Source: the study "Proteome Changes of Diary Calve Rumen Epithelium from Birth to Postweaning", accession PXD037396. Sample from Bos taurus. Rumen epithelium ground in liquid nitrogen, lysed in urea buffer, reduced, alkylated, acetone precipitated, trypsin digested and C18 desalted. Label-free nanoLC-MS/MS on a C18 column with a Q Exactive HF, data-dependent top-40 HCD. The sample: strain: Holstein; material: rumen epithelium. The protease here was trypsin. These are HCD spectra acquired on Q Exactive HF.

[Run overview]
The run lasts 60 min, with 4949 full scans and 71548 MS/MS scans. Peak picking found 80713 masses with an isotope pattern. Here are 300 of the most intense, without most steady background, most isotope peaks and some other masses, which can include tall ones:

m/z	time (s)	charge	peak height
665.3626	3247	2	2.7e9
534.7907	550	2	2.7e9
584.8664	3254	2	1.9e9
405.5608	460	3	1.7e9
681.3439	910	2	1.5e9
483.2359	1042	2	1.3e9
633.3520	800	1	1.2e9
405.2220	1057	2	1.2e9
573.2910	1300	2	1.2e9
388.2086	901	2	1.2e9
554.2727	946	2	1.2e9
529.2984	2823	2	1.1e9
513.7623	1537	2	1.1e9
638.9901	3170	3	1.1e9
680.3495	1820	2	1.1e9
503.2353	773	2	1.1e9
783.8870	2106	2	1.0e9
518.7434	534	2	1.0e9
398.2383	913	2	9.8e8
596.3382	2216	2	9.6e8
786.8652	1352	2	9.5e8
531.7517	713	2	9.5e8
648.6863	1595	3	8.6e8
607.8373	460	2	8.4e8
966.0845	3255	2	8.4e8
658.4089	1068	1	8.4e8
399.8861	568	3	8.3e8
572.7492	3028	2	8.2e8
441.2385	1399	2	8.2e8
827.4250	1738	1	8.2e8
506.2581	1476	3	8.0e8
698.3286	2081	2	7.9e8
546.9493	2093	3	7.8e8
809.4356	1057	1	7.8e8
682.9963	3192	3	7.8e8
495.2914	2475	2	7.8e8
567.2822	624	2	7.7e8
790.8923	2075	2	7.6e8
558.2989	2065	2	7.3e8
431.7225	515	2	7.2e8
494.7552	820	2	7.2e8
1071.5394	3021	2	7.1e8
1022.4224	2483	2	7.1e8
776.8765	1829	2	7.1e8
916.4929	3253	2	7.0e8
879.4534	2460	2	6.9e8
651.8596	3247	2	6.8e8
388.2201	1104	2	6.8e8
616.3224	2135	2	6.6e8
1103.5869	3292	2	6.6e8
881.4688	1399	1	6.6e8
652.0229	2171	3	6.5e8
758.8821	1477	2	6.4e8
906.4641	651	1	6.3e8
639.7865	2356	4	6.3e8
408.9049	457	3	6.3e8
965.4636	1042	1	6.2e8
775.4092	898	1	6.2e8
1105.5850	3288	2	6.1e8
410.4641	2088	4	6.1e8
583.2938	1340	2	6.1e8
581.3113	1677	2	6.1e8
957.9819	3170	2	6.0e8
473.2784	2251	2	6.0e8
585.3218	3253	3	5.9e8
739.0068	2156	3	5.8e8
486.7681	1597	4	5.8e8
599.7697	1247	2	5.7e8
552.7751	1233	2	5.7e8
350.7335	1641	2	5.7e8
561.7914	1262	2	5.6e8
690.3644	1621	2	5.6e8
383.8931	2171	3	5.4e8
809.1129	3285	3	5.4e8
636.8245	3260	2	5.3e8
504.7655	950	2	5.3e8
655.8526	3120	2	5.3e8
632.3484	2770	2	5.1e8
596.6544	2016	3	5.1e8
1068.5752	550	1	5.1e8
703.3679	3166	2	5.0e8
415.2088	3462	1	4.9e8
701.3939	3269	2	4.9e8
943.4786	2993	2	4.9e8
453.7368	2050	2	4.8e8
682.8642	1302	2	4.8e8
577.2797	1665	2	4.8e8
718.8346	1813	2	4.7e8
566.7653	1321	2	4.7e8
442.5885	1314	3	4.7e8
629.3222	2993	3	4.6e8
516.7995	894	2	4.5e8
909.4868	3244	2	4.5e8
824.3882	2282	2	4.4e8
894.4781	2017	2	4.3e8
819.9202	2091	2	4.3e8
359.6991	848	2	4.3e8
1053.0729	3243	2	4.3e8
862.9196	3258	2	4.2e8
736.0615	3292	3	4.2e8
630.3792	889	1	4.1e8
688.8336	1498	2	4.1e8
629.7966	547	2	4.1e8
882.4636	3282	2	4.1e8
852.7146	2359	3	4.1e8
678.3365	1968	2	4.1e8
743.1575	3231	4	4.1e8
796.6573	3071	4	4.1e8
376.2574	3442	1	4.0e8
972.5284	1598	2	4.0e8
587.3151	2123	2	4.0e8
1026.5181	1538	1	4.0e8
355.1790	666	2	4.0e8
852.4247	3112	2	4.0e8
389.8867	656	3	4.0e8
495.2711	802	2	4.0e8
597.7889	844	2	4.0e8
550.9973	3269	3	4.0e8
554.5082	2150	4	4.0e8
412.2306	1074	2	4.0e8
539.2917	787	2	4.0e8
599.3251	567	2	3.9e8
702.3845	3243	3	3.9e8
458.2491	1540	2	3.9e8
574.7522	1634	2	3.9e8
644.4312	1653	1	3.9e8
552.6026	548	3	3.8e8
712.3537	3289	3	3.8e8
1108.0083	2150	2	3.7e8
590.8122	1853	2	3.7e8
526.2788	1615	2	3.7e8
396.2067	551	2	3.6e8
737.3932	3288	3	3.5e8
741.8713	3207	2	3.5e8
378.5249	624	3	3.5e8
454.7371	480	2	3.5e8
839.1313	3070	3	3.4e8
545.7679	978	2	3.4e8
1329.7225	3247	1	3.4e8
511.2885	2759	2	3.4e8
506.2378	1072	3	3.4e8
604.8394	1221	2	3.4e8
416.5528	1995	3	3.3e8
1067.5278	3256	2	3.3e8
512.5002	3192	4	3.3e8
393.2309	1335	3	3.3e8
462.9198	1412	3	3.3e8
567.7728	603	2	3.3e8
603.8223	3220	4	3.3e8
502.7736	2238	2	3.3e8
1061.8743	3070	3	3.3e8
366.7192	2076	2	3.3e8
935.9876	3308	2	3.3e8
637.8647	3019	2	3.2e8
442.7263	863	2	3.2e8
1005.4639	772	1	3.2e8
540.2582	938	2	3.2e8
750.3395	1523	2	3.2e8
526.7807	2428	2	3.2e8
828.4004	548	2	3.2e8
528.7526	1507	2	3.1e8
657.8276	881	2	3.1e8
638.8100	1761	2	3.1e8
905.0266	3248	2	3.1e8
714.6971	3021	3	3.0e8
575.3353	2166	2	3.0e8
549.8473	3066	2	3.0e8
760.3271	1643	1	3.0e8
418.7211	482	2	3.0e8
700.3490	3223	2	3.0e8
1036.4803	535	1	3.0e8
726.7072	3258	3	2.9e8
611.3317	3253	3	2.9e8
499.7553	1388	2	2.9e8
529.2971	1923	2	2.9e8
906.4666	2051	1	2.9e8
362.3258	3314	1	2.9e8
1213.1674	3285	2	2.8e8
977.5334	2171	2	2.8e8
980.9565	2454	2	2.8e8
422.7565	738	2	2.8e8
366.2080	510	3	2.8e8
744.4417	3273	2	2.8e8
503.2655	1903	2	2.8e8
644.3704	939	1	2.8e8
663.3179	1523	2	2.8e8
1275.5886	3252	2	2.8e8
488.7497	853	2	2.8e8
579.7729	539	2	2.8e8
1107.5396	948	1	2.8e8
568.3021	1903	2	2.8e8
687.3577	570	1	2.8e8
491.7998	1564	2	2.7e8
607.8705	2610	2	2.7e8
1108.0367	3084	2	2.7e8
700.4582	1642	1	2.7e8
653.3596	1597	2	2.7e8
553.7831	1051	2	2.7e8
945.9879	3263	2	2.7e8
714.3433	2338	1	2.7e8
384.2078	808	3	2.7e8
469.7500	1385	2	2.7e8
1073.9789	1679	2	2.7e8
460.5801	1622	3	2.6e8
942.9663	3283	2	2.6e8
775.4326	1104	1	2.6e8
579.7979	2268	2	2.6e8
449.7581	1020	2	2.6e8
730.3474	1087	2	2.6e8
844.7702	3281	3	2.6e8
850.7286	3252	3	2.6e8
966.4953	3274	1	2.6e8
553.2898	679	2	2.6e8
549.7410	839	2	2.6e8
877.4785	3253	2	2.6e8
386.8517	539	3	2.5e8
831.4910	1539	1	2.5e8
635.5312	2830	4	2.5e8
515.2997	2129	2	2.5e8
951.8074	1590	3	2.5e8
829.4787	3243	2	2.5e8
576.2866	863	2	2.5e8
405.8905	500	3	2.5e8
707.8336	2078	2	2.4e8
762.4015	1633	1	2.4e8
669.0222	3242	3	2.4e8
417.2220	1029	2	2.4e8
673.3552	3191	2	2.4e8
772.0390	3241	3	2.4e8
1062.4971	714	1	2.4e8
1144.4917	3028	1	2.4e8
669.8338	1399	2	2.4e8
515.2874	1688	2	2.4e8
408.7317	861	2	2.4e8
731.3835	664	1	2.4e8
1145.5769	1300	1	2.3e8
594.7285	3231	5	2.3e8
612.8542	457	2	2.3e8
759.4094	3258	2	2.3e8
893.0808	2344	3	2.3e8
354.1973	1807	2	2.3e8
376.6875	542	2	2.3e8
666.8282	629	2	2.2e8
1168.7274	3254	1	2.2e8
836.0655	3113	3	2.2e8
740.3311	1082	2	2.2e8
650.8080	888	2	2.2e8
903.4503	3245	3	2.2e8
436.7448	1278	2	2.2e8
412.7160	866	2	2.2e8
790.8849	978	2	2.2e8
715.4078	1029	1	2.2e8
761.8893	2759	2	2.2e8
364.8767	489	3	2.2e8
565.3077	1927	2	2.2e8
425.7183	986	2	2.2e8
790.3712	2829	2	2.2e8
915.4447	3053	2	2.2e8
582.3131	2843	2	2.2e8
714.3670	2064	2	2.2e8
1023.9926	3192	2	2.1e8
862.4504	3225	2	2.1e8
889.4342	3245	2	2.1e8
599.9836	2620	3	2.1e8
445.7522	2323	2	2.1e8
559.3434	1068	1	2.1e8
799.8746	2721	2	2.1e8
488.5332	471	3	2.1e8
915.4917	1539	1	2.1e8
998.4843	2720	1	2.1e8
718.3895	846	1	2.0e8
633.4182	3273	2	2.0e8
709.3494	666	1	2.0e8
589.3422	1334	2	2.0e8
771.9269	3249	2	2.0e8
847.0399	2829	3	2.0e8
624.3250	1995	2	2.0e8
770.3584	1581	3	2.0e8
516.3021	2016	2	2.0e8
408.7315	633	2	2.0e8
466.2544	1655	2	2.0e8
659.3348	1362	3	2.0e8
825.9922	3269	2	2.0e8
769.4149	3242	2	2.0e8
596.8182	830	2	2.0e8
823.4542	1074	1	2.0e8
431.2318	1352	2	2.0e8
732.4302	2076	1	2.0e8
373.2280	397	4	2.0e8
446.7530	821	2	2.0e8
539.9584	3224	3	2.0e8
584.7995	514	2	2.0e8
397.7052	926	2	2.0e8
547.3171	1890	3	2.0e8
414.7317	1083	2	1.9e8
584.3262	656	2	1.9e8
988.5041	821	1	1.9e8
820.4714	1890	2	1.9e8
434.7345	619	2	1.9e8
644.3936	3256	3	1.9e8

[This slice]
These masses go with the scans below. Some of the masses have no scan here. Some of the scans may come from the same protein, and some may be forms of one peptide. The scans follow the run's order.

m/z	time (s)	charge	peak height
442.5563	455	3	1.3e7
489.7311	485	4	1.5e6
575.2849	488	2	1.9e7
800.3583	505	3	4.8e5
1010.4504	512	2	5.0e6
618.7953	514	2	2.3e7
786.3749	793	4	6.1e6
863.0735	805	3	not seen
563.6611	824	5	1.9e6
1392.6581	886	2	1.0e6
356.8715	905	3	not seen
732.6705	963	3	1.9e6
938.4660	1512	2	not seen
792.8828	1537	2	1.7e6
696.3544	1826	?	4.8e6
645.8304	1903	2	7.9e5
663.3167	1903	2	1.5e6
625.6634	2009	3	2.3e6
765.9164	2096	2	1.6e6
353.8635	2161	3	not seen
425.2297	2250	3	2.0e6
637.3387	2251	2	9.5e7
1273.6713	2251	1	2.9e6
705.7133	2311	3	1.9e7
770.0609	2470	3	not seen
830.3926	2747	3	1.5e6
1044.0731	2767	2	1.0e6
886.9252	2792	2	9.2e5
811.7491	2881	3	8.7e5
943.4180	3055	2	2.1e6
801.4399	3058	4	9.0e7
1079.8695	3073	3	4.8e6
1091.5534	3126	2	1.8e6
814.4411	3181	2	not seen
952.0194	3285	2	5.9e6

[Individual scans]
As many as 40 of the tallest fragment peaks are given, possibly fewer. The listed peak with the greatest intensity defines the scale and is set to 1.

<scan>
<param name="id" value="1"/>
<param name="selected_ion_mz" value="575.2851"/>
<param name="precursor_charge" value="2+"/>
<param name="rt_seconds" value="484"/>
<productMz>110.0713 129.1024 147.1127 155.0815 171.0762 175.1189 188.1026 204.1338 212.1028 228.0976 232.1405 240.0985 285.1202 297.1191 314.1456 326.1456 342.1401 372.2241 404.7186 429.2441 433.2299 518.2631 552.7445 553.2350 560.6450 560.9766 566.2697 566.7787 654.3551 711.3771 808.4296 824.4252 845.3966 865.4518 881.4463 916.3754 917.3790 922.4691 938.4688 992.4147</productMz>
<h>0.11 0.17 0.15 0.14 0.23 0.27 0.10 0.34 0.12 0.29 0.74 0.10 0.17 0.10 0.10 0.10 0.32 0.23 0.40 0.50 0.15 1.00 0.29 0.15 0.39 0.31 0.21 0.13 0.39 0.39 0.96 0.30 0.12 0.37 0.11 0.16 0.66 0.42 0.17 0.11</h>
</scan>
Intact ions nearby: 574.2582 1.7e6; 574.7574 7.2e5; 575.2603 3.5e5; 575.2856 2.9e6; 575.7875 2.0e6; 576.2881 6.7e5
Explained peaks: 147.1127 y1 +K; 204.1338 y2 +G; 372.2241 y4 +PA; 429.2441 y5 +G; 654.3551 y7 +PQ; 711.3771 y8 +G; 808.4296 y9 +P; 404.7186 y9++; 865.4518 y10 +G; 433.2299 y10++; 922.4691 y11 +G; 518.2631 y12++ +P[Oxidation]; 228.0976 b3 +GGP[Oxidation]; 285.1202 b4 +G; 342.1401 b5 +G; 129.1024 y1-H2O; 314.1456 a5; 155.0815 int(GP); 171.0762 int(GP[Oxidation]); 212.1028 int(GGP)
Likeliest peptide: GGP[Oxidation]GGPGPQGPAGK
How sure: 70%

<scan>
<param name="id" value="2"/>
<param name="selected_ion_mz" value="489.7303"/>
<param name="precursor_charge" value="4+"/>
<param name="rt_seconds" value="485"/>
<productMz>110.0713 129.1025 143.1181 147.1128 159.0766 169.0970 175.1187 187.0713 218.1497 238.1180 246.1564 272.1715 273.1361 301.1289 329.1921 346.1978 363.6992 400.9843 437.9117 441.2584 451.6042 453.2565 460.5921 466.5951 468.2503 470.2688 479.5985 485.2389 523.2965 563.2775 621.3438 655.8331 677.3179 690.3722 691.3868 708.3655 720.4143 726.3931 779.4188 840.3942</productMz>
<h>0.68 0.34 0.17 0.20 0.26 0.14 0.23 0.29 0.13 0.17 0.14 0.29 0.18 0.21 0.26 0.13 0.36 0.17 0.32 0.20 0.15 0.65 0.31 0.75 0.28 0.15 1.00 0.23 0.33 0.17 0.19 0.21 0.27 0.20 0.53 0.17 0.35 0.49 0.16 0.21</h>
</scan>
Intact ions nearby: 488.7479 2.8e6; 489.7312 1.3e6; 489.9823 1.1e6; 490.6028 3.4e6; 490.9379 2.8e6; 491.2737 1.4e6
Explained peaks: 175.1187 y1 +R; 272.1715 y2 +P; 329.1921 y3 +G; 726.3931 y7; 363.6992 y7++; 485.2389 y10++ +DGA; 563.2775 y12++ +GV; 708.3655 y7-H2O; 779.4188 y8-H2O
Likeliest peptide: GDKGEP[Oxidation]GSSGVDGAPGKDGPR
How sure: 30%

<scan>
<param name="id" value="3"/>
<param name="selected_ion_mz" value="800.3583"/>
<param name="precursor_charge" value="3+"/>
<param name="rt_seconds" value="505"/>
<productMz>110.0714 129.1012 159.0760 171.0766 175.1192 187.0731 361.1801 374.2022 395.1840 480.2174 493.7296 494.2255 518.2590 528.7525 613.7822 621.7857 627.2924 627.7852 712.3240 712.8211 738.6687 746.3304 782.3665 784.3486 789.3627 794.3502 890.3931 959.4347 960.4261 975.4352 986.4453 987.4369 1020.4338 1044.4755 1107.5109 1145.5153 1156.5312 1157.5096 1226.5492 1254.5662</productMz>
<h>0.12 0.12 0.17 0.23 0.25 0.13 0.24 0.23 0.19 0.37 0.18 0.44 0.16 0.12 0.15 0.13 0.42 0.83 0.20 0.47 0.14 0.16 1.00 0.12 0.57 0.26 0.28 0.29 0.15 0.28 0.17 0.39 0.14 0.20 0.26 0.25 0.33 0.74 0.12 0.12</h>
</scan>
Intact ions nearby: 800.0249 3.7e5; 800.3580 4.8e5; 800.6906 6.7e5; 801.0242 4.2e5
Explained peaks: 374.2022 y4; 518.2590 y6 +GS; 890.3931 y10; 987.4369 y11 +P; 494.2255 y11++; 1044.4755 y12 +G; 1157.5096 y13 +P[Oxidation]; 1254.5662 y14 +P; 627.7852 y14++; 712.8211 y16++ +P[Oxidation]G; 187.0731 b2 +GE; 975.4352 b11; 1145.5153 b13 +P[Oxidation]G; 621.7857 b14++ +P; 746.3304 b17-H2O++; 159.0760 a2; 794.3502 prec-H2O+++; 171.0766 int(P[Oxidation]G); 110.0714 H immonium
Likeliest peptide: GEP[Oxidation]GPQGHAGAP[Oxidation]GPP[Oxidation]GPP[Oxidation]GSDGSP[Oxidation]GGK
How sure: 35%

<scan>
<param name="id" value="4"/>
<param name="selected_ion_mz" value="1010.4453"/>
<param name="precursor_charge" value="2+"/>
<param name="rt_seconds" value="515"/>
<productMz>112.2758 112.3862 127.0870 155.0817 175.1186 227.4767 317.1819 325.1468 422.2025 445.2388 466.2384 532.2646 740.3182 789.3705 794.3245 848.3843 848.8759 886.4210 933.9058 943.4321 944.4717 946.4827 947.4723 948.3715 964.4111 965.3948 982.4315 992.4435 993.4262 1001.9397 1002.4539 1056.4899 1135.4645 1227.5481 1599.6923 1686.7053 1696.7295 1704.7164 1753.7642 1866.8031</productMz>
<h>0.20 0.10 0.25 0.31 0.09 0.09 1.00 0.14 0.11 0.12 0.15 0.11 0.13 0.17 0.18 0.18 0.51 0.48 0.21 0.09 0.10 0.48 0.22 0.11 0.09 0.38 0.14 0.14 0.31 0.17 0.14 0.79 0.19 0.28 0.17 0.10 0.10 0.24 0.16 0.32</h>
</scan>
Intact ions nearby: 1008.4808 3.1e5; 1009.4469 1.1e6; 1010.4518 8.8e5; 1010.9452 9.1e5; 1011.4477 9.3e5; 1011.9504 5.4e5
Explained peaks: 317.1819 y3 +P[Oxidation]GK; 445.2388 y5 +GA; 532.2646 y6 +S; 789.3705 y9 +P[Oxidation]GS; 886.4210 y10 +P; 943.4321 y11 +G; 1056.4899 y12 +P[Oxidation]; 1227.5481 y14 +GN; 848.3843 y19++; 155.0817 b2 +GP; 325.1468 b4 +P[Oxidation]G; 422.2025 b5 +P; 964.4111 b11; 1686.7053 b20-NH3; 127.0870 a2; 1001.9397 prec-NH3++
Likeliest peptide: GPP[Oxidation]GPP[Oxidation]GSNGNP[Oxidation]GPP[Oxidation]GSSGAP[Oxidation]GK
How sure: 70%

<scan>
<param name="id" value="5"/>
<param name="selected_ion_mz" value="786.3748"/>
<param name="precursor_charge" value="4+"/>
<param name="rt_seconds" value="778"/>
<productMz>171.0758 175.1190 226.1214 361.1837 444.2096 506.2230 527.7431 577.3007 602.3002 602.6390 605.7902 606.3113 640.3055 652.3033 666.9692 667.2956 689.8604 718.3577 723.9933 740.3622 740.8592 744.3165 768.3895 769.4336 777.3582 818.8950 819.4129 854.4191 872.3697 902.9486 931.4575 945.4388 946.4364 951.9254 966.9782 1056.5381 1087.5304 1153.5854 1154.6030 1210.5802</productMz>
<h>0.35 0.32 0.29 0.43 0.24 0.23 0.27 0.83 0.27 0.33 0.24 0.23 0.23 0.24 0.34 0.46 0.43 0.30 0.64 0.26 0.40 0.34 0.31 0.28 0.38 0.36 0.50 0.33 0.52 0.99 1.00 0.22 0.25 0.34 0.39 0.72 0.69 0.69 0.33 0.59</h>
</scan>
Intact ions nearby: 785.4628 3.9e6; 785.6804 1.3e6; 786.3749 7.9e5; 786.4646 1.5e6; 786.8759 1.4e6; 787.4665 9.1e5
Explained peaks: 175.1190 y1 +R; 361.1837 y3 +GE; 1056.5381 y10; 1153.5854 y11 +P; 577.3007 y11++; 689.8604 y14++ +PAG; 718.3577 y15++ +G; 818.8950 y18++ +GGS; 854.4191 y19++ +A; 902.9486 y20++ +P; 602.3002 y20+++; 931.4575 y21++ +G; 966.9782 y22++ +A; 1087.5304 y25++ +P[Oxidation]GA; 171.0758 int(P[Oxidation]G); 444.2096 int(EKGE); 602.6390 y20+++ M+1
Likeliest peptide: GAP[Oxidation]GEKGEGGP[Oxidation]P[Oxidation]GAAGPAGGSGPAGPP[Oxidation]GP[Oxidation]QGVKGER
How sure: 25%

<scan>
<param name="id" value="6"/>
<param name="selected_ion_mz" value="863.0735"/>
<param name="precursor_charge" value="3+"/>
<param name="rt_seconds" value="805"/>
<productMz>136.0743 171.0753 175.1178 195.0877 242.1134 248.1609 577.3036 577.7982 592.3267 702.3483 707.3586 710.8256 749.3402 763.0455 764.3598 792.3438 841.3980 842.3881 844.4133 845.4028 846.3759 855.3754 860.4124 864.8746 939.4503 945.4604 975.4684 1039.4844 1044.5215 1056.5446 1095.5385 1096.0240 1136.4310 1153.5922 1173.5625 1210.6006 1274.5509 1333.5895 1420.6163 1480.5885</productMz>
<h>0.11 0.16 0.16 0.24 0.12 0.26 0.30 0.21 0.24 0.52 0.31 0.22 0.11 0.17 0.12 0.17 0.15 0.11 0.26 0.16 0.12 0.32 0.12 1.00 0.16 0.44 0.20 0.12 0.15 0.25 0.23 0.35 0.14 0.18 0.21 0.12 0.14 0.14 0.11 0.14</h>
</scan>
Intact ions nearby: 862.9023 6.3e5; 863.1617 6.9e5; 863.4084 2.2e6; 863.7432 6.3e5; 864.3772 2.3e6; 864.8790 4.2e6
Explained peaks: 175.1178 y1 +R; 1056.5446 y10; 1153.5922 y11 +P; 577.3036 y11++; 1210.6006 y12 +G; 939.4503 y21++; 1095.5385 y25++; 846.3759 b11-H2O
Likeliest peptide: GEGGPP[Oxidation]GAAGPAGGSGP[Oxidation]AGPP[Oxidation]GP[Oxidation]QGVKGER
How sure: 15%
Close rivals: GEGGPP[Oxidation]GAAGP[Oxidation]AGGSGPAGPP[Oxidation]GP[Oxidation]QGVKGER, probability 15%
The peaks do not settle the modification site.

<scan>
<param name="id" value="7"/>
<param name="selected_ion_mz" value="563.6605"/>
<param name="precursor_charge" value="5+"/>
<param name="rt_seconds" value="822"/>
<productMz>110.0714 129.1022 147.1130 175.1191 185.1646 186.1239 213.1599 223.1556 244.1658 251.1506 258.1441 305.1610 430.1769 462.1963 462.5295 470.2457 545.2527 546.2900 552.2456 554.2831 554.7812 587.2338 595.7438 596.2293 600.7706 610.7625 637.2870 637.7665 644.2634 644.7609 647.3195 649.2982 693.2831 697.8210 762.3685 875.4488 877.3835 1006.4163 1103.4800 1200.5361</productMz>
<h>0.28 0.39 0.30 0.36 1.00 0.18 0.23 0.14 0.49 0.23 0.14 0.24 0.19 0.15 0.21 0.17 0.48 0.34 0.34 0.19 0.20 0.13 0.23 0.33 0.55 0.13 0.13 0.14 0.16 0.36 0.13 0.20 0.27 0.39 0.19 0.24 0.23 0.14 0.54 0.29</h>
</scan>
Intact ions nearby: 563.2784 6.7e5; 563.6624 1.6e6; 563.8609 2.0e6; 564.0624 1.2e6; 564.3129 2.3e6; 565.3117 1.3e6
Explained peaks: 147.1130 y1 +K; 762.3685 y6; 877.3835 y7 +D; 1006.4163 y8 +E; 1103.4800 y9 +P; 552.2456 y9++; 1200.5361 y10 +P; 600.7706 y10++; 649.2982 y11++ +P; 697.8210 y12++ +P; 213.1599 b2 +VI; 129.1022 y1-H2O; 258.1441 y2-H2O; 185.1646 a2; 110.0714 H immonium
Likeliest peptide: VIQWC[Carbamidomethyl]THHKDDPPPPEDDENKEK
How sure: 90%

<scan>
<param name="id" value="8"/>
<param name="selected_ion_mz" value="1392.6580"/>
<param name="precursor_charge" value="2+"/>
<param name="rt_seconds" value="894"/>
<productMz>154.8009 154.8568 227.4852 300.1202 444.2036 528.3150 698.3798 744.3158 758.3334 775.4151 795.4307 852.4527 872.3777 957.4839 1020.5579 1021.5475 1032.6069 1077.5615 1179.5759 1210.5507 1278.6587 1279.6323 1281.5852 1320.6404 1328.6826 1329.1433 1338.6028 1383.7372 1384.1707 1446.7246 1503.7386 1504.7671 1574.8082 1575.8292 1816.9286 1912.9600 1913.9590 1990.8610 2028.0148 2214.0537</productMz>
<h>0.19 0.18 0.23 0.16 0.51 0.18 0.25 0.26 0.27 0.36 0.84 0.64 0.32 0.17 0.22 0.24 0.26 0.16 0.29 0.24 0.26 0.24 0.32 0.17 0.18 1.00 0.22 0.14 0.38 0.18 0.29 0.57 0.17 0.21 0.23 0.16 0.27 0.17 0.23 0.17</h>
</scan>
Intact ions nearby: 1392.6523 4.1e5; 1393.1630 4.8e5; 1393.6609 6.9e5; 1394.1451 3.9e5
Explained peaks: 528.3150 y5; 698.3798 y7 +P[Oxidation]G; 795.4307 y8 +P; 852.4527 y9 +G; 1020.5579 y11 +PA; 1077.5615 y12 +G; 1278.6587 y15 +GGS; 1446.7246 y17 +PA; 1503.7386 y18 +G; 1574.8082 y19 +A; 1210.5507 b14; 1281.5852 b15 +A; 1338.6028 b16 +G; 1384.1707 prec-NH3++; 300.1202 int(P[Oxidation]GE)
Likeliest peptide: GAP[Oxidation]GEKGEGGP[Oxidation]P[Oxidation]GAAGPAGGSGPAGPP[Oxidation]GPQGVK
How sure: 25%

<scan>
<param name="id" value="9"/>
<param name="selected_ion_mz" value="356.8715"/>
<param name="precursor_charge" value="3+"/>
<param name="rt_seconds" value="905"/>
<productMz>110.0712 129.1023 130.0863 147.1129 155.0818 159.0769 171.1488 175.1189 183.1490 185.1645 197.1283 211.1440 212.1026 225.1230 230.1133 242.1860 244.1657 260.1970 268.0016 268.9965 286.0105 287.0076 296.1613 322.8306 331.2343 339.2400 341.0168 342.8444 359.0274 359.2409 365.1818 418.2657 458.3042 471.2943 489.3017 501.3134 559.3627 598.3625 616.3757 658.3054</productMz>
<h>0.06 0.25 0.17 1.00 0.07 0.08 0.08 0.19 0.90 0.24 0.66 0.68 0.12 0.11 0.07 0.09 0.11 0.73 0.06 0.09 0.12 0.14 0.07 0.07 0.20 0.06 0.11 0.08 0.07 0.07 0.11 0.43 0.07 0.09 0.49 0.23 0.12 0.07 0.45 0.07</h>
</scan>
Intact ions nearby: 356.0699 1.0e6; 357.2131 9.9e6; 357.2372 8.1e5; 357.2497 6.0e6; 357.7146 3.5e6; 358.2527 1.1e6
Explained peaks: 175.1189 y1 +R; 658.3054 y5; 185.1645 a2; 110.0712 H immonium
Likeliest peptide: LVVVVHSC[Carbamidomethyl]R
How sure: 55%
Close rivals: QAGIEAAPALK, probability 5%
The fragments do not clearly separate these candidates.

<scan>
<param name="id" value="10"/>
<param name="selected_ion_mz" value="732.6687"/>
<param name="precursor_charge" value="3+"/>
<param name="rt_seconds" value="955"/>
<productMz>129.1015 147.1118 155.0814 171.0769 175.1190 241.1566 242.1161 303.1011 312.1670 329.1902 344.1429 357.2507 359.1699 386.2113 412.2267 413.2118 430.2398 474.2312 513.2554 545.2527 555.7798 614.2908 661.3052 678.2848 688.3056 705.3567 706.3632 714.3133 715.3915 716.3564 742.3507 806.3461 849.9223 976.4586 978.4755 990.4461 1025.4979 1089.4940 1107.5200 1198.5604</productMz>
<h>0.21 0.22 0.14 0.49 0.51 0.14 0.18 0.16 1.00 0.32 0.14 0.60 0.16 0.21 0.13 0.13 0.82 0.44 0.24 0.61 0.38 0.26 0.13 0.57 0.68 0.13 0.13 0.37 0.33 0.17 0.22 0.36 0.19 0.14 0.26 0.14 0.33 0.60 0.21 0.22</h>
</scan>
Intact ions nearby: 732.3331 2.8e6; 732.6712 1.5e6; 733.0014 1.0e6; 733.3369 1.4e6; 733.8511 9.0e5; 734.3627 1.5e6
Explained peaks: 175.1190 y1 +R; 474.2312 y4 +P[Oxidation]GE; 678.2848 y6 +GM[Oxidation]; 806.3461 y7 +Q; 976.4586 y9 +GL; 1089.4940 y10 +P[Oxidation]; 545.2527 y10++; 1107.5200 b14; 614.2908 y6-CH4SO; 742.3507 y7-CH4SO; 1025.4979 y10-CH4SO; 513.2554 y10-CH4SO++; 990.4461 y21-NH3++
Likeliest peptide: GAAGPP[Oxidation]GPP[Oxidation]GSAGTP[Oxidation]GLQGM[Oxidation]P[Oxidation]GER
How sure: 30%

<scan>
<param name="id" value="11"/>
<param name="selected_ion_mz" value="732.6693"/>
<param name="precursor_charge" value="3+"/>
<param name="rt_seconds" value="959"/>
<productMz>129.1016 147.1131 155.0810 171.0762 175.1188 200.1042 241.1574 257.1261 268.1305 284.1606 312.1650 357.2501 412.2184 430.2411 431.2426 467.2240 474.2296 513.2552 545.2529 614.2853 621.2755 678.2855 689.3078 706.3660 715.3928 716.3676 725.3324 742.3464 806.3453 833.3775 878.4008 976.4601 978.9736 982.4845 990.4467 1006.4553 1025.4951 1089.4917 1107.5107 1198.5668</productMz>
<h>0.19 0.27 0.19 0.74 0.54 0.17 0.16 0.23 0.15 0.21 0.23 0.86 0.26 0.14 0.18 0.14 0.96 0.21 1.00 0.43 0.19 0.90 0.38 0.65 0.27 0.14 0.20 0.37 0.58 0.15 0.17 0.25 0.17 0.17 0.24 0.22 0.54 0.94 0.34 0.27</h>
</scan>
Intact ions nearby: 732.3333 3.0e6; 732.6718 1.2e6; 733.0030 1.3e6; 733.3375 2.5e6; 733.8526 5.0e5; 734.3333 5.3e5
Explained peaks: 175.1188 y1 +R; 474.2296 y4 +P[Oxidation]GE; 621.2755 y5 +M[Oxidation]; 678.2855 y6 +G; 806.3453 y7 +Q; 976.4601 y9 +GL; 1089.4917 y10 +P[Oxidation]; 545.2529 y10++; 200.1042 b3 +GAA; 257.1261 b4 +G; 467.2240 b6 +PP[Oxidation]; 878.4008 b11; 1006.4553 b13 +AG; 1107.5107 b14 +T; 614.2853 y6-CH4SO; 742.3464 y7-CH4SO; 1025.4951 y10-CH4SO; 513.2552 y10-CH4SO++; 990.4467 y21-NH3++; 155.0810 int(GP); 171.0762 int(P[Oxidation]G); 268.1305 int(GPP[Oxidation]); 284.1606 int(P[Oxidation]GL); 412.2184 int(P[Oxidation]GLQ)
Likeliest peptide: GAAGPP[Oxidation]GPP[Oxidation]GSAGTP[Oxidation]GLQGM[Oxidation]P[Oxidation]GER
How sure: 60%

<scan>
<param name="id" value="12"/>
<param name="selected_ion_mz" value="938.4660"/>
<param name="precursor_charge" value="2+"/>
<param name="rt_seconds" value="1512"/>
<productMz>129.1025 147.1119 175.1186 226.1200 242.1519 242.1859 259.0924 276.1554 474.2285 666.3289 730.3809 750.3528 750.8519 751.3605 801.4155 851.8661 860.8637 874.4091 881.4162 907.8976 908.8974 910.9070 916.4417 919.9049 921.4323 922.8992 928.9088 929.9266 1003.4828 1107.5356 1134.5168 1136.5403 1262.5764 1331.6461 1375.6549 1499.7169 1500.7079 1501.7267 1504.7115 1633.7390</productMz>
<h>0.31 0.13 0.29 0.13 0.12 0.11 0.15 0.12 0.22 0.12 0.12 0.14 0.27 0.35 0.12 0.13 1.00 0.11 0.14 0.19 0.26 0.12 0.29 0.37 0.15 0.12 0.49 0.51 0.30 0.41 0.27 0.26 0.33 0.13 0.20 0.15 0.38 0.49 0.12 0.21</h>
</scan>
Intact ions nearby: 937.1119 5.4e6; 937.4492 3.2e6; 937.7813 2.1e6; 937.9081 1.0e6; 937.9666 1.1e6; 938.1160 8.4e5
Explained peaks: 175.1186 y1 +R; 801.4155 y6; 916.4417 y7 +D; 1003.4828 y8 +S; 1134.5168 y9 +M; 1262.5764 y10 +Q; 1375.6549 y11 +L; 1504.7115 y12 +E; 1633.7390 y13 +E; 881.4162 y14++ +K; 242.1859 b2 +LK
Likeliest peptide: LKEELQMSDEQLQQR with an M+1 precursor
How sure: 99%

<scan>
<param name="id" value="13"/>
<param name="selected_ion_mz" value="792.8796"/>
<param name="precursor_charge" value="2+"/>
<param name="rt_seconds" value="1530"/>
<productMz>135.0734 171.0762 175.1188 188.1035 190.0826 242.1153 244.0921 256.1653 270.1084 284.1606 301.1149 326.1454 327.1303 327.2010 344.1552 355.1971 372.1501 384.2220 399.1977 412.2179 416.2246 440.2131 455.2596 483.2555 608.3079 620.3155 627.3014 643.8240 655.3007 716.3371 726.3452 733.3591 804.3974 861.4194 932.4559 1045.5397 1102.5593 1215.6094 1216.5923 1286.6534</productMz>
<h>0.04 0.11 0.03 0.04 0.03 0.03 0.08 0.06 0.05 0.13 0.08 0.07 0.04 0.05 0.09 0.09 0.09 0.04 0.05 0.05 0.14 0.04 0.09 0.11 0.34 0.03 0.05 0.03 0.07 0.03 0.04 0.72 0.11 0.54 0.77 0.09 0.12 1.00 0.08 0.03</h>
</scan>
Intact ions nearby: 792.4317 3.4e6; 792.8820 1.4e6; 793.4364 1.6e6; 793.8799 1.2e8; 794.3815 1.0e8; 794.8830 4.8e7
Explained peaks: none
Likeliest peptide: none found

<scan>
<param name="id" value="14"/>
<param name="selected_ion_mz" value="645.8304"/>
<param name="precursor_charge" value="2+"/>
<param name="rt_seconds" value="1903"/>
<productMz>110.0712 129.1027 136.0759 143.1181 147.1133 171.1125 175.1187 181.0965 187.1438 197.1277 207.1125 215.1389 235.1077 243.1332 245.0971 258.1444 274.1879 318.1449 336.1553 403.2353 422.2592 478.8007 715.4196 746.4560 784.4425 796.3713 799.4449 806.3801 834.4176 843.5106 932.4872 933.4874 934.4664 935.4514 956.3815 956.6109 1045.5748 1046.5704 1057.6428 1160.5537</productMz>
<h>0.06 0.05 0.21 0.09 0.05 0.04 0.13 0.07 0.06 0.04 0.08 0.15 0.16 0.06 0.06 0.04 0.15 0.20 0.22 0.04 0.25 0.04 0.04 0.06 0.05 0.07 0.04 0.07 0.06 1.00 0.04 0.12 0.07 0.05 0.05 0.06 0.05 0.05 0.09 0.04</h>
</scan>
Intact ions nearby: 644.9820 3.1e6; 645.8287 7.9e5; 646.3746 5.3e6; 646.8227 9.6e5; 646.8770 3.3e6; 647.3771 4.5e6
Explained peaks: none
Likeliest peptide: none found

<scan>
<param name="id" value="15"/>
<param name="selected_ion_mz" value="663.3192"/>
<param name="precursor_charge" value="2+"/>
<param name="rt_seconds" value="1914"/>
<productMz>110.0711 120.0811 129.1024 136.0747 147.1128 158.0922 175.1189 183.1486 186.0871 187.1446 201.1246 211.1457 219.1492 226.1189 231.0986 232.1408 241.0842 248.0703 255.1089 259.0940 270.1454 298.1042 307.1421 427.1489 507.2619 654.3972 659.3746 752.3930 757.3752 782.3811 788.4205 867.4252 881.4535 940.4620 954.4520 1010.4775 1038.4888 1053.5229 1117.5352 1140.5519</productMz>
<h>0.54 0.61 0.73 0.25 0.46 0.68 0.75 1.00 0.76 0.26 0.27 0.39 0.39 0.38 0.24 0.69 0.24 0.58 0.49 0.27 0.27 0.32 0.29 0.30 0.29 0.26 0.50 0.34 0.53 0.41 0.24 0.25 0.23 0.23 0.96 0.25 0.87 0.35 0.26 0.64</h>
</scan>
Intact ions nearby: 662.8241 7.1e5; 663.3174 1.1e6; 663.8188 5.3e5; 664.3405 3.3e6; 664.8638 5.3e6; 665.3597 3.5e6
Explained peaks: 147.1128 y1 +K; 307.1421 y2 +C[Carbamidomethyl]; 507.2619 y4 +SL; 782.3811 y6 +FQ; 881.4535 y7 +V; 186.0871 b2 +QG; 129.1024 y1-H2O; 298.1042 b3-NH3; 427.1489 b4-NH3; 158.0922 a2; 120.0811 F immonium
Likeliest peptide: QGEEVFQSLC[Carbamidomethyl]K with an M+1 precursor
How sure: 99%

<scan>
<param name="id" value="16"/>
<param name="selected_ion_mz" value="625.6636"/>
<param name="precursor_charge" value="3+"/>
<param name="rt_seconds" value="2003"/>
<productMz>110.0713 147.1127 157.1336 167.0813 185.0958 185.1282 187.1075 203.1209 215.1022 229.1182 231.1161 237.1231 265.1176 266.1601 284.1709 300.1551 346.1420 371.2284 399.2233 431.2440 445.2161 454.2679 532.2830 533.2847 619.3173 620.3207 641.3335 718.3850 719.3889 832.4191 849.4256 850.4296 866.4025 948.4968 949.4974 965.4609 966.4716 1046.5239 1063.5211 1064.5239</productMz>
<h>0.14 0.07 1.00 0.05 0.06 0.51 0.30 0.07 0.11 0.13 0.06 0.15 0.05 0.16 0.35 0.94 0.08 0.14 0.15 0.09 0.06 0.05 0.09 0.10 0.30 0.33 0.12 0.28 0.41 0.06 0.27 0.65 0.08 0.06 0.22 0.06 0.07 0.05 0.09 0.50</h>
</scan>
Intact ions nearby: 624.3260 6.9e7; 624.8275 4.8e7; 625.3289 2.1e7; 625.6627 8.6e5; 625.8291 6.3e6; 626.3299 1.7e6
Explained peaks: none
Likeliest peptide: no confident match

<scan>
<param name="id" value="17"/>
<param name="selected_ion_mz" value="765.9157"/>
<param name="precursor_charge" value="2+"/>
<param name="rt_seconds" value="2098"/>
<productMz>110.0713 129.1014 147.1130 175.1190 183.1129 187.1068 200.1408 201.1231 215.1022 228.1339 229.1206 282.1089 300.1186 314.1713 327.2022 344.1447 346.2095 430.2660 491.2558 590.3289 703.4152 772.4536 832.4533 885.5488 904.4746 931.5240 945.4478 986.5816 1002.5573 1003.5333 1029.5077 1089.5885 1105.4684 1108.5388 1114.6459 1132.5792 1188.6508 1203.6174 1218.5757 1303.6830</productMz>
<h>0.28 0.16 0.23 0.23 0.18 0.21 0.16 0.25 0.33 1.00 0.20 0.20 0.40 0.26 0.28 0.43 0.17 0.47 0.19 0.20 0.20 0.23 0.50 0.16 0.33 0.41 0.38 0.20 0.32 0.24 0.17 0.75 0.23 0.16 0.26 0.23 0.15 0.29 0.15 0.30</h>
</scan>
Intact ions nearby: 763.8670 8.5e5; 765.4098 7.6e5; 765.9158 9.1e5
Explained peaks: 147.1130 y1 +K; 430.2660 y4 +PSV; 772.4536 y7 +TLQ; 885.5488 y8 +L; 986.5816 y9 +T; 1114.6459 y10 +Q; 129.1014 y1-H2O; 300.1186 b3-H2O
Likeliest peptide: DTTVQTLTLQPSVK
How sure: 90%
Looks chimeric with: LNVAEVTQSEIAQK (2+), giving 228.1339 b2; 327.2022 b3; 346.2095 y3; 904.4746 y8; 1132.5792 y10; 1203.6174 y11

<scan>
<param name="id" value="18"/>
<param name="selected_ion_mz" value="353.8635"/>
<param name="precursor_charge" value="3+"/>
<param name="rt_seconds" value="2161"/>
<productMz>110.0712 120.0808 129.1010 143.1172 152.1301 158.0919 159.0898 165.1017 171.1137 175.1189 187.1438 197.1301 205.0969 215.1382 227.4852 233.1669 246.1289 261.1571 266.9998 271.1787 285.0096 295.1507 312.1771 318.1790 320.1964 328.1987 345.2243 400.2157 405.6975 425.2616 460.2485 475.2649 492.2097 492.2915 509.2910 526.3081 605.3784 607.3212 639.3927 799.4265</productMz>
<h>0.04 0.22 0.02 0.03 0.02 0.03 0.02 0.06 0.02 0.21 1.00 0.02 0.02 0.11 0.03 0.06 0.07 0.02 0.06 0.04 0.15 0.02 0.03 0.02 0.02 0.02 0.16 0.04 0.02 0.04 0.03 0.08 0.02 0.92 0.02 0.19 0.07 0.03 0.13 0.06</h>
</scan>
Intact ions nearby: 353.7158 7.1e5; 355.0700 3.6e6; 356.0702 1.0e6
Explained peaks: 175.1189 y1 +R; 312.1771 y2 +H; 425.2616 y3 +L; 526.3081 y4 +T; 639.3927 y5 +L; 320.1964 y5++; 799.4265 y6 +C[Carbamidomethyl]; 400.2157 y6++; 261.1571 b2 +LF; 158.0919 y1-NH3; 295.1507 y2-NH3; 233.1669 a2; 110.0712 H immonium; 120.0808 F immonium
Likeliest peptide: LFC[Carbamidomethyl]LTLHR
How sure: 99%

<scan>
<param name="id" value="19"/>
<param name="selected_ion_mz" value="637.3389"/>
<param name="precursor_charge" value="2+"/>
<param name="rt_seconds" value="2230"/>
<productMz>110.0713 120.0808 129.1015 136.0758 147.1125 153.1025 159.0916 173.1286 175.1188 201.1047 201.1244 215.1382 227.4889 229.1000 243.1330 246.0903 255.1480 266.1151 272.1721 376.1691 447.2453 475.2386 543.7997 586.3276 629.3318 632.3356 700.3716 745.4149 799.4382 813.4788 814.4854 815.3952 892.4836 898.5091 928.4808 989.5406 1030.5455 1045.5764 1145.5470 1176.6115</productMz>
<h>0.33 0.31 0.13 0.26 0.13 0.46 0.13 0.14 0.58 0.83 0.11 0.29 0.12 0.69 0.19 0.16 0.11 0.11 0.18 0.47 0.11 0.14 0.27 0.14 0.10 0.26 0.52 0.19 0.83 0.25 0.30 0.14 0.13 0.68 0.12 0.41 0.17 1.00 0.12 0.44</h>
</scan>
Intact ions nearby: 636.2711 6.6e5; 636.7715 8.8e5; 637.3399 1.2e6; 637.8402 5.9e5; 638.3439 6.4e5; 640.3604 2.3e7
Explained peaks: 175.1188 y1 +R; 272.1721 y2 +P; 586.3276 y5 +TNV; 700.3716 y6 +N; 799.4382 y7 +V; 898.5091 y8 +V; 1045.5764 y9 +F; 1176.6115 y10 +M; 229.1000 b2 +PM; 376.1691 b3 +F; 475.2386 b4 +V; 255.1480 y2-NH3; 201.1047 a2; 120.0808 F immonium
Likeliest peptide: PMFVVNTNVPR
How sure: 99%

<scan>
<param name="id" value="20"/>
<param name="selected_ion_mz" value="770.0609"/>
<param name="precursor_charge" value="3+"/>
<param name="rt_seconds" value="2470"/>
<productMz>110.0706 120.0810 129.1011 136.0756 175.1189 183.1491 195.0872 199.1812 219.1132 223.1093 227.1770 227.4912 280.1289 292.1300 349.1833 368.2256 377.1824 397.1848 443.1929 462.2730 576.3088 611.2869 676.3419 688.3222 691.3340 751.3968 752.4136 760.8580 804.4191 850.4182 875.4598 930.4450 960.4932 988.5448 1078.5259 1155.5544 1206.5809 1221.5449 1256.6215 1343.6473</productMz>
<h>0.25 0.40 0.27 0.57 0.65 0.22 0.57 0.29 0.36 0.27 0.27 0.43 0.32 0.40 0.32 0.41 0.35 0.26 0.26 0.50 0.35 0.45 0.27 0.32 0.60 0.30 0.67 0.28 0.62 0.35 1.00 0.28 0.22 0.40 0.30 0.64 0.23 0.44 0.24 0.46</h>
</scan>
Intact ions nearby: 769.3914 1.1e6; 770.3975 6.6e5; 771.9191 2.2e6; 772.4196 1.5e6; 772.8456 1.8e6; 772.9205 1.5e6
Explained peaks: 175.1189 y1 +R; 462.2730 y4 +TSV; 576.3088 y5 +N; 691.3340 y6 +D; 804.4191 y7 +I; 875.4598 y8 +A; 988.5448 y9 +L; 292.1300 b2 +YQ; 1221.5449 b10; 611.2869 b10++; 136.0756 Y immonium
Likeliest peptide: YQLEKEESVDVLAIDNTSVR
How sure: 90%

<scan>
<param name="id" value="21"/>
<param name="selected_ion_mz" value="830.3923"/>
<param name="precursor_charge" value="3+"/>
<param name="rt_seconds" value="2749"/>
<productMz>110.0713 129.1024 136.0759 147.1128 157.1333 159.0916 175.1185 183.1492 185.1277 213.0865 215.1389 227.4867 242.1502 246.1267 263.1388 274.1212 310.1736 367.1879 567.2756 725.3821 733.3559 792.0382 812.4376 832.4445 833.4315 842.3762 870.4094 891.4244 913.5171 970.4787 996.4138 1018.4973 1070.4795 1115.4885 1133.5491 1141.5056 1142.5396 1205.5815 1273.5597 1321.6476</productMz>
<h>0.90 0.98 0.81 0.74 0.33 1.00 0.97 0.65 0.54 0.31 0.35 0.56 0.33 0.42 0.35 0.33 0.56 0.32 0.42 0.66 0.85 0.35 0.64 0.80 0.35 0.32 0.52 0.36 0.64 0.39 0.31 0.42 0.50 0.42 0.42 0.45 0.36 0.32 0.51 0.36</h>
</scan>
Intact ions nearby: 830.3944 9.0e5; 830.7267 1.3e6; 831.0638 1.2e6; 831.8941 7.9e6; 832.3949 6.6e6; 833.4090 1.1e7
Explained peaks: 147.1128 y1 +K; 310.1736 y2 +Y; 733.3559 y5 +FFE; 870.4094 y6 +H; 1070.4795 y8 +AE; 367.1879 b6++; 832.4445 b7 +V; 1133.5491 b9 +WD; 567.2756 b9++; 129.1024 y1-H2O; 110.0713 H immonium; 136.0759 Y immonium; 159.0916 W immonium
Likeliest peptide: DHRPQVVWDSQAAEHFFEYK
How sure: 90%

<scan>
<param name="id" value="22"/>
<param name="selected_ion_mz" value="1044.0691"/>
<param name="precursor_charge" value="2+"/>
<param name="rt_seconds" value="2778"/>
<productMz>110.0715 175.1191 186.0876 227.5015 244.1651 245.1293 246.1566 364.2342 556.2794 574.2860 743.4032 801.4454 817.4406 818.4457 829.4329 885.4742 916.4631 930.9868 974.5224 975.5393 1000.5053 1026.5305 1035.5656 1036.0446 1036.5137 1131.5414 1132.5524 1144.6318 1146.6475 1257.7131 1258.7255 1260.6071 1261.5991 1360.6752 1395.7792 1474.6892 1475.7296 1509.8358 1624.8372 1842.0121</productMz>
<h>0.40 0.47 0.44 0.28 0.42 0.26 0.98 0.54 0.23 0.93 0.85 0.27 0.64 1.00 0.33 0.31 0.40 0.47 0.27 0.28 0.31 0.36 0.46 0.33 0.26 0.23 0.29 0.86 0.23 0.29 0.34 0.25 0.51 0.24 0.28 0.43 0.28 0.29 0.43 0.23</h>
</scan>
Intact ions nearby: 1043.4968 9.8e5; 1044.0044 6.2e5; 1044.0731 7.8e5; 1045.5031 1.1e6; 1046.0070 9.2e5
Explained peaks: 175.1191 y1 +R; 246.1566 y2 +A; 974.5224 y10; 1144.6318 y12 +GI; 1257.7131 y13 +I; 1624.8372 y16 +DN[Deamidated]H; 930.9868 y18++ +HV; 364.2342 b3 +ILH; 1000.5053 b9; 1842.0121 b18; 1035.5656 prec-NH3++; 110.0715 H immonium; 1258.7255 y13 M+1
Likeliest peptide: ILHVDN[Deamidated]HIGISIAGLTADAR
How sure: 80%

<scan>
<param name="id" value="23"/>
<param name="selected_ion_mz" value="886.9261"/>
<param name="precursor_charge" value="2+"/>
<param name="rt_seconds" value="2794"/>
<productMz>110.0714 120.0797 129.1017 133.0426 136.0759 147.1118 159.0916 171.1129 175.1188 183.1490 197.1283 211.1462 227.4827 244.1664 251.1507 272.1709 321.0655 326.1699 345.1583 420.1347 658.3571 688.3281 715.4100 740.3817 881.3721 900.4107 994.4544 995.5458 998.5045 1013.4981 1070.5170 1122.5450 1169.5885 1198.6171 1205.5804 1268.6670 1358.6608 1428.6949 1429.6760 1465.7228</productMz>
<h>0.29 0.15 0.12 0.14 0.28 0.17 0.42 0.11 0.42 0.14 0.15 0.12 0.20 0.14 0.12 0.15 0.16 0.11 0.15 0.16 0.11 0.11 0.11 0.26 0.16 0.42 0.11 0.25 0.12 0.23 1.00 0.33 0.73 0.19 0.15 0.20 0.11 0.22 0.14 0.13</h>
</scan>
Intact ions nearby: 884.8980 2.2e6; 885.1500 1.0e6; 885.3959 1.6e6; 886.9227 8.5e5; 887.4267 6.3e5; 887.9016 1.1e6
Explained peaks: 175.1188 y1 +R; 740.3817 y7; 900.4107 y8 +C[Carbamidomethyl]; 1013.4981 y9 +L; 1070.5170 y10 +G; 1169.5885 y11 +V; 1268.6670 y12 +V; 1428.6949 y13 +C[Carbamidomethyl]; 345.1583 b3 +LAC[Carbamidomethyl]; 171.1129 int(GL); 321.0655 int(C[Carbamidomethyl]C[Carbamidomethyl]); 420.1347 int(C[Carbamidomethyl]C[Carbamidomethyl]V); 133.0426 C(cam) immonium; 159.0916 W immonium
Likeliest peptide: LAC[Carbamidomethyl]C[Carbamidomethyl]VVGLC[Carbamidomethyl]GPGPWAR
How sure: 99%

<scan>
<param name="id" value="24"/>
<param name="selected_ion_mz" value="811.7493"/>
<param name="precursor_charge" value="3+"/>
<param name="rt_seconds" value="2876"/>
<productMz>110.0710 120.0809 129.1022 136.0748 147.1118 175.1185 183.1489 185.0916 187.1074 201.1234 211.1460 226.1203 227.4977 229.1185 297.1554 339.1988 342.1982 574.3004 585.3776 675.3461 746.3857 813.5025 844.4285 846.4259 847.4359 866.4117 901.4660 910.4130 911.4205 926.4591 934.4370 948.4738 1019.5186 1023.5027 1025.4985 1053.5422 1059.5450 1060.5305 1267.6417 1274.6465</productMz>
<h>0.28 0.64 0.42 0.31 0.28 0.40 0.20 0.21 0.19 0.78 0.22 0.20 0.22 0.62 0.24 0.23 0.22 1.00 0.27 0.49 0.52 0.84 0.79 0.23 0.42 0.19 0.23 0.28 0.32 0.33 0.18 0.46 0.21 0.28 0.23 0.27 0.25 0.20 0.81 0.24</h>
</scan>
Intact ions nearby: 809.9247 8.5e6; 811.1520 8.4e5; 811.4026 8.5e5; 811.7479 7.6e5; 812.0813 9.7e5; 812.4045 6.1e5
Explained peaks: 147.1118 y1 +K; 574.3004 y5; 675.3461 y6 +T; 746.3857 y7 +A; 847.4359 y8 +T; 948.4738 y9 +T; 1019.5186 y10 +A; 229.1185 b2 +DL; 342.1982 b3 +L; 1053.5422 b10; 1267.6417 b12 +VD; 844.4285 b16++; 129.1022 y1-H2O; 201.1234 a2; 297.1554 int(PAQ); 120.0809 F immonium
Likeliest peptide: DLLSGVKPQDVDFATTATPAQMK
How sure: 99%

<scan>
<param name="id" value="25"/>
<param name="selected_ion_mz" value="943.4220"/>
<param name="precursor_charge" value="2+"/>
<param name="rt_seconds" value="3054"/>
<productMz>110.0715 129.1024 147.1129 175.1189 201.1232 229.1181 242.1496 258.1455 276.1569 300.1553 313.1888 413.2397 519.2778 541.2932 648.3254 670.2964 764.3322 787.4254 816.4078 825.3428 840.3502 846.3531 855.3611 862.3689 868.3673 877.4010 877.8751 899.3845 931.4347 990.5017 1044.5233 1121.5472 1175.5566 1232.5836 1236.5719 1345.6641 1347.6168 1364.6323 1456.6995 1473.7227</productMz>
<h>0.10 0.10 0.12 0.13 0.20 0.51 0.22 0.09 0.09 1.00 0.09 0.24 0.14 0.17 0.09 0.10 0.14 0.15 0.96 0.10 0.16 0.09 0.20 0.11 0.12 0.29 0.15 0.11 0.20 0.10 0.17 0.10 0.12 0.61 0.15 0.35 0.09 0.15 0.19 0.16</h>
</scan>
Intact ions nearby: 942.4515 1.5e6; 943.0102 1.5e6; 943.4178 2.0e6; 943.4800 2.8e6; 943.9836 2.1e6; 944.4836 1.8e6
Explained peaks: 175.1189 y1 +R; 764.3322 y7; 990.5017 y9 +IL; 1121.5472 y10 +M; 1236.5719 y11 +D; 1364.6323 y12 +Q; 1347.6168 y12-NH3
Likeliest peptide: YGSDVQDMILSNAMADR
How sure: 90%
Looks chimeric with: DLAIQLGMLDPAEKDEK (2+), giving 147.1129 y1; 229.1181 b2; 276.1569 y2; 300.1553 b3; 413.2397 b4; 519.2778 y4; 816.4078 y7; 931.4347 y8; 1044.5233 y9; 1175.5566 y10; 1232.5836 y11; 1345.6641 y12; 1473.7227 y13

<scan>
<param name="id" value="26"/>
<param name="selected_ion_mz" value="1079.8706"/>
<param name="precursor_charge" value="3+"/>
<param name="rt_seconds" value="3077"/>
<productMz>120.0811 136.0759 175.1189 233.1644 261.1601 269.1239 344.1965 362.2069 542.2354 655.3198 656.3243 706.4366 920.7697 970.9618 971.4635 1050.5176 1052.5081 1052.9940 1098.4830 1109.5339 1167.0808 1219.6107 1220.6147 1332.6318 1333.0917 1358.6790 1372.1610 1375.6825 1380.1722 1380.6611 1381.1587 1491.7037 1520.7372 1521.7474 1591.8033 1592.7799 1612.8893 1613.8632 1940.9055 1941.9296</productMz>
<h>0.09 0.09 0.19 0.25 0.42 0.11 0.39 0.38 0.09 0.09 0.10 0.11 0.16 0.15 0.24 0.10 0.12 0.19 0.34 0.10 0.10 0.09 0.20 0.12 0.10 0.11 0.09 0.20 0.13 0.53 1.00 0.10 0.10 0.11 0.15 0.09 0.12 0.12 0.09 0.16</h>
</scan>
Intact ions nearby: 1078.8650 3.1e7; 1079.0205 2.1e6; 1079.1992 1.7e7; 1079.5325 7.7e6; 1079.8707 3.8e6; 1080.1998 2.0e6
Explained peaks: none
Likeliest peptide: unassigned

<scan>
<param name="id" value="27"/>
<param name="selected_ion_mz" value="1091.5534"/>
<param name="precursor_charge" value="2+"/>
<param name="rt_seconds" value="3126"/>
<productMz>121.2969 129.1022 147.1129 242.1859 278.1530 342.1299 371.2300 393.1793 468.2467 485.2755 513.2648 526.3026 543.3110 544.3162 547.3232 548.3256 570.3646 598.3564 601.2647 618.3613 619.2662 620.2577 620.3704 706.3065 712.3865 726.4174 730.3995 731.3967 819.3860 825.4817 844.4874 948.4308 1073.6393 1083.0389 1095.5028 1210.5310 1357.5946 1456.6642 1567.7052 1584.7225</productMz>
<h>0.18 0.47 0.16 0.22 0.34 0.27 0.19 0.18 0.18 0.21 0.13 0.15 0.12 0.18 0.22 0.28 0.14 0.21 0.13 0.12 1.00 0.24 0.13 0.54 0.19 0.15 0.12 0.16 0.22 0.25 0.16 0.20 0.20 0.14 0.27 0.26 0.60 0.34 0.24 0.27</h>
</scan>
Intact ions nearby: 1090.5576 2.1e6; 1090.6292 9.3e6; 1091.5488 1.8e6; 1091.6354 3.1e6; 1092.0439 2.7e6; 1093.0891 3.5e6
Explained peaks: 147.1129 y1 +K; 278.1530 y2 +M; 393.1793 y3 +D; 706.3065 y6 +SPE; 819.3860 y7 +L; 948.4308 y8 +E; 1095.5028 y9 +F; 1210.5310 y10 +D; 1357.5946 y11 +F; 1456.6642 y12 +V; 1584.7225 y13 +Q; 242.1859 b2 +IK; 371.2300 b3 +E; 485.2755 b4 +N; 598.3564 b5 +I; 726.4174 b6 +Q; 825.4817 b7 +V; 129.1022 y1-H2O; 601.2647 y5-H2O; 1567.7052 y13-NH3; 468.2467 b4-NH3; 342.1299 int(PED)
Likeliest peptide: IKENIQVFDFELSPEDMK
How sure: 90%

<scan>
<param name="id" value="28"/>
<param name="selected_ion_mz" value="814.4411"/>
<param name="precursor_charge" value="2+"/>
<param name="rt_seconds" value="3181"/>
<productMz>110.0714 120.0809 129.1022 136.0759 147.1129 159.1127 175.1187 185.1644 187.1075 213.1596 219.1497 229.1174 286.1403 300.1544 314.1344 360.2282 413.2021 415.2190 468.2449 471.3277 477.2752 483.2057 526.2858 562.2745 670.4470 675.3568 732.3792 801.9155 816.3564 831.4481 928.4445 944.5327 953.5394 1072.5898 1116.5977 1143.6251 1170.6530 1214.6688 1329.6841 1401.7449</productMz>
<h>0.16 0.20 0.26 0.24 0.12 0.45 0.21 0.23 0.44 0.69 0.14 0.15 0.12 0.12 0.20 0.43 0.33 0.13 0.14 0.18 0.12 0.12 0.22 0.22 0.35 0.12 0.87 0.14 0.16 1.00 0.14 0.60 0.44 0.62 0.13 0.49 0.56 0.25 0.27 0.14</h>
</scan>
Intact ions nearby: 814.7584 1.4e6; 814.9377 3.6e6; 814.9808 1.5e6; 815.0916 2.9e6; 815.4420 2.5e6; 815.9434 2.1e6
Explained peaks: none
Likeliest peptide: no reliable match

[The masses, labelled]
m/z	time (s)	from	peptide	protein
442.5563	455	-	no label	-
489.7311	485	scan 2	GDKGEP[Oxidation]GSSGVDGAPGKDGPR (only a guess)	COL3A1, if the peptide is right
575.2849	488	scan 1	GGP[Oxidation]GGPGPQGPAGK (uncertain)	COL3A1, if the peptide is right
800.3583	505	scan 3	GEP[Oxidation]GPQGHAGAP[Oxidation]GPP[Oxidation]GPP[Oxidation]GSDGSP[Oxidation]GGK (only a guess)	COL3A1, if the peptide is right
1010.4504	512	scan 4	GPP[Oxidation]GPP[Oxidation]GSNGNP[Oxidation]GPP[Oxidation]GSSGAP[Oxidation]GK (uncertain)	COL3A1, if the peptide is right
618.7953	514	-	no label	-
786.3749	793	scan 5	GAP[Oxidation]GEKGEGGP[Oxidation]P[Oxidation]GAAGPAGGSGPAGPP[Oxidation]GP[Oxidation]QGVKGER (only a guess)	COL3A1, if the peptide is right
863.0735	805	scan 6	GEGGPP[Oxidation]GAAGPAGGSGP[Oxidation]AGPP[Oxidation]GP[Oxidation]QGVKGER (only a guess)	COL3A1, if the peptide is right
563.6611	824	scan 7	VIQWC[Carbamidomethyl]THHKDDPPPPEDDENKEK	SKP1
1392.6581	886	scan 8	GAP[Oxidation]GEKGEGGP[Oxidation]P[Oxidation]GAAGPAGGSGPAGPP[Oxidation]GPQGVK (only a guess)	COL3A1, if the peptide is right
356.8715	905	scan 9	LVVVVHSC[Carbamidomethyl]R (uncertain)	ESYT2, if the peptide is right
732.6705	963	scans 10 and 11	GAAGPP[Oxidation]GPP[Oxidation]GSAGTP[Oxidation]GLQGM[Oxidation]P[Oxidation]GER (uncertain)	COL3A1, if the peptide is right
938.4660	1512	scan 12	LKEELQMSDEQLQQR with an M+1 precursor	VWA8
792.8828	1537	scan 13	no label	-
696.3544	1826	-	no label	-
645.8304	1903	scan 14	no label	-
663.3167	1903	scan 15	QGEEVFQSLC[Carbamidomethyl]K with an M+1 precursor	GCN1
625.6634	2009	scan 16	no label	-
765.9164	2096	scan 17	DTTVQTLTLQPSVK	VWA8
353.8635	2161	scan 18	LFC[Carbamidomethyl]LTLHR	GCN1
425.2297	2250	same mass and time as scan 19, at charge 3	PMFVVNTNVPR	MIF
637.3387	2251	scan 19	PMFVVNTNVPR	MIF
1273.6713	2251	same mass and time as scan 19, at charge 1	PMFVVNTNVPR	MIF
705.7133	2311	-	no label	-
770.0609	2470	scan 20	YQLEKEESVDVLAIDNTSVR	MMUT
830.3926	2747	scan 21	DHRPQVVWDSQAAEHFFEYK	CHID1
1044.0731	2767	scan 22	ILHVDN[Deamidated]HIGISIAGLTADAR (uncertain)	PSMA1, if the peptide is right
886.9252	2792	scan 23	LAC[Carbamidomethyl]C[Carbamidomethyl]VVGLC[Carbamidomethyl]GPGPWAR	SOD3
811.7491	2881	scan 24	DLLSGVKPQDVDFATTATPAQMK	TRNT1
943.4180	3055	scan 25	YGSDVQDMILSNAMADR	GCN1
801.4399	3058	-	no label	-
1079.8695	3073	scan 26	no label	-
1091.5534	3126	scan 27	IKENIQVFDFELSPEDMK	NADP-dependent oxidoreductase domain-containing protein (A0AAA9SK09)
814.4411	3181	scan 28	no label	-
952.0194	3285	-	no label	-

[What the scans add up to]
- Scans 12 and 17: 2 peptides of von Willebrand factor A domain-containing protein 8 (VWA8, F1MIM5). These scans cover residues 521-535 and 778-791 of its 1873 residues.
- Scans 15, 18 and 25: 3 peptides of Stalled ribosome sensor GCN1 (GCN1, A0A3Q1N191). These scans cover residues 67-74, 2519-2535 and 2638-2648 of its 2685 residues.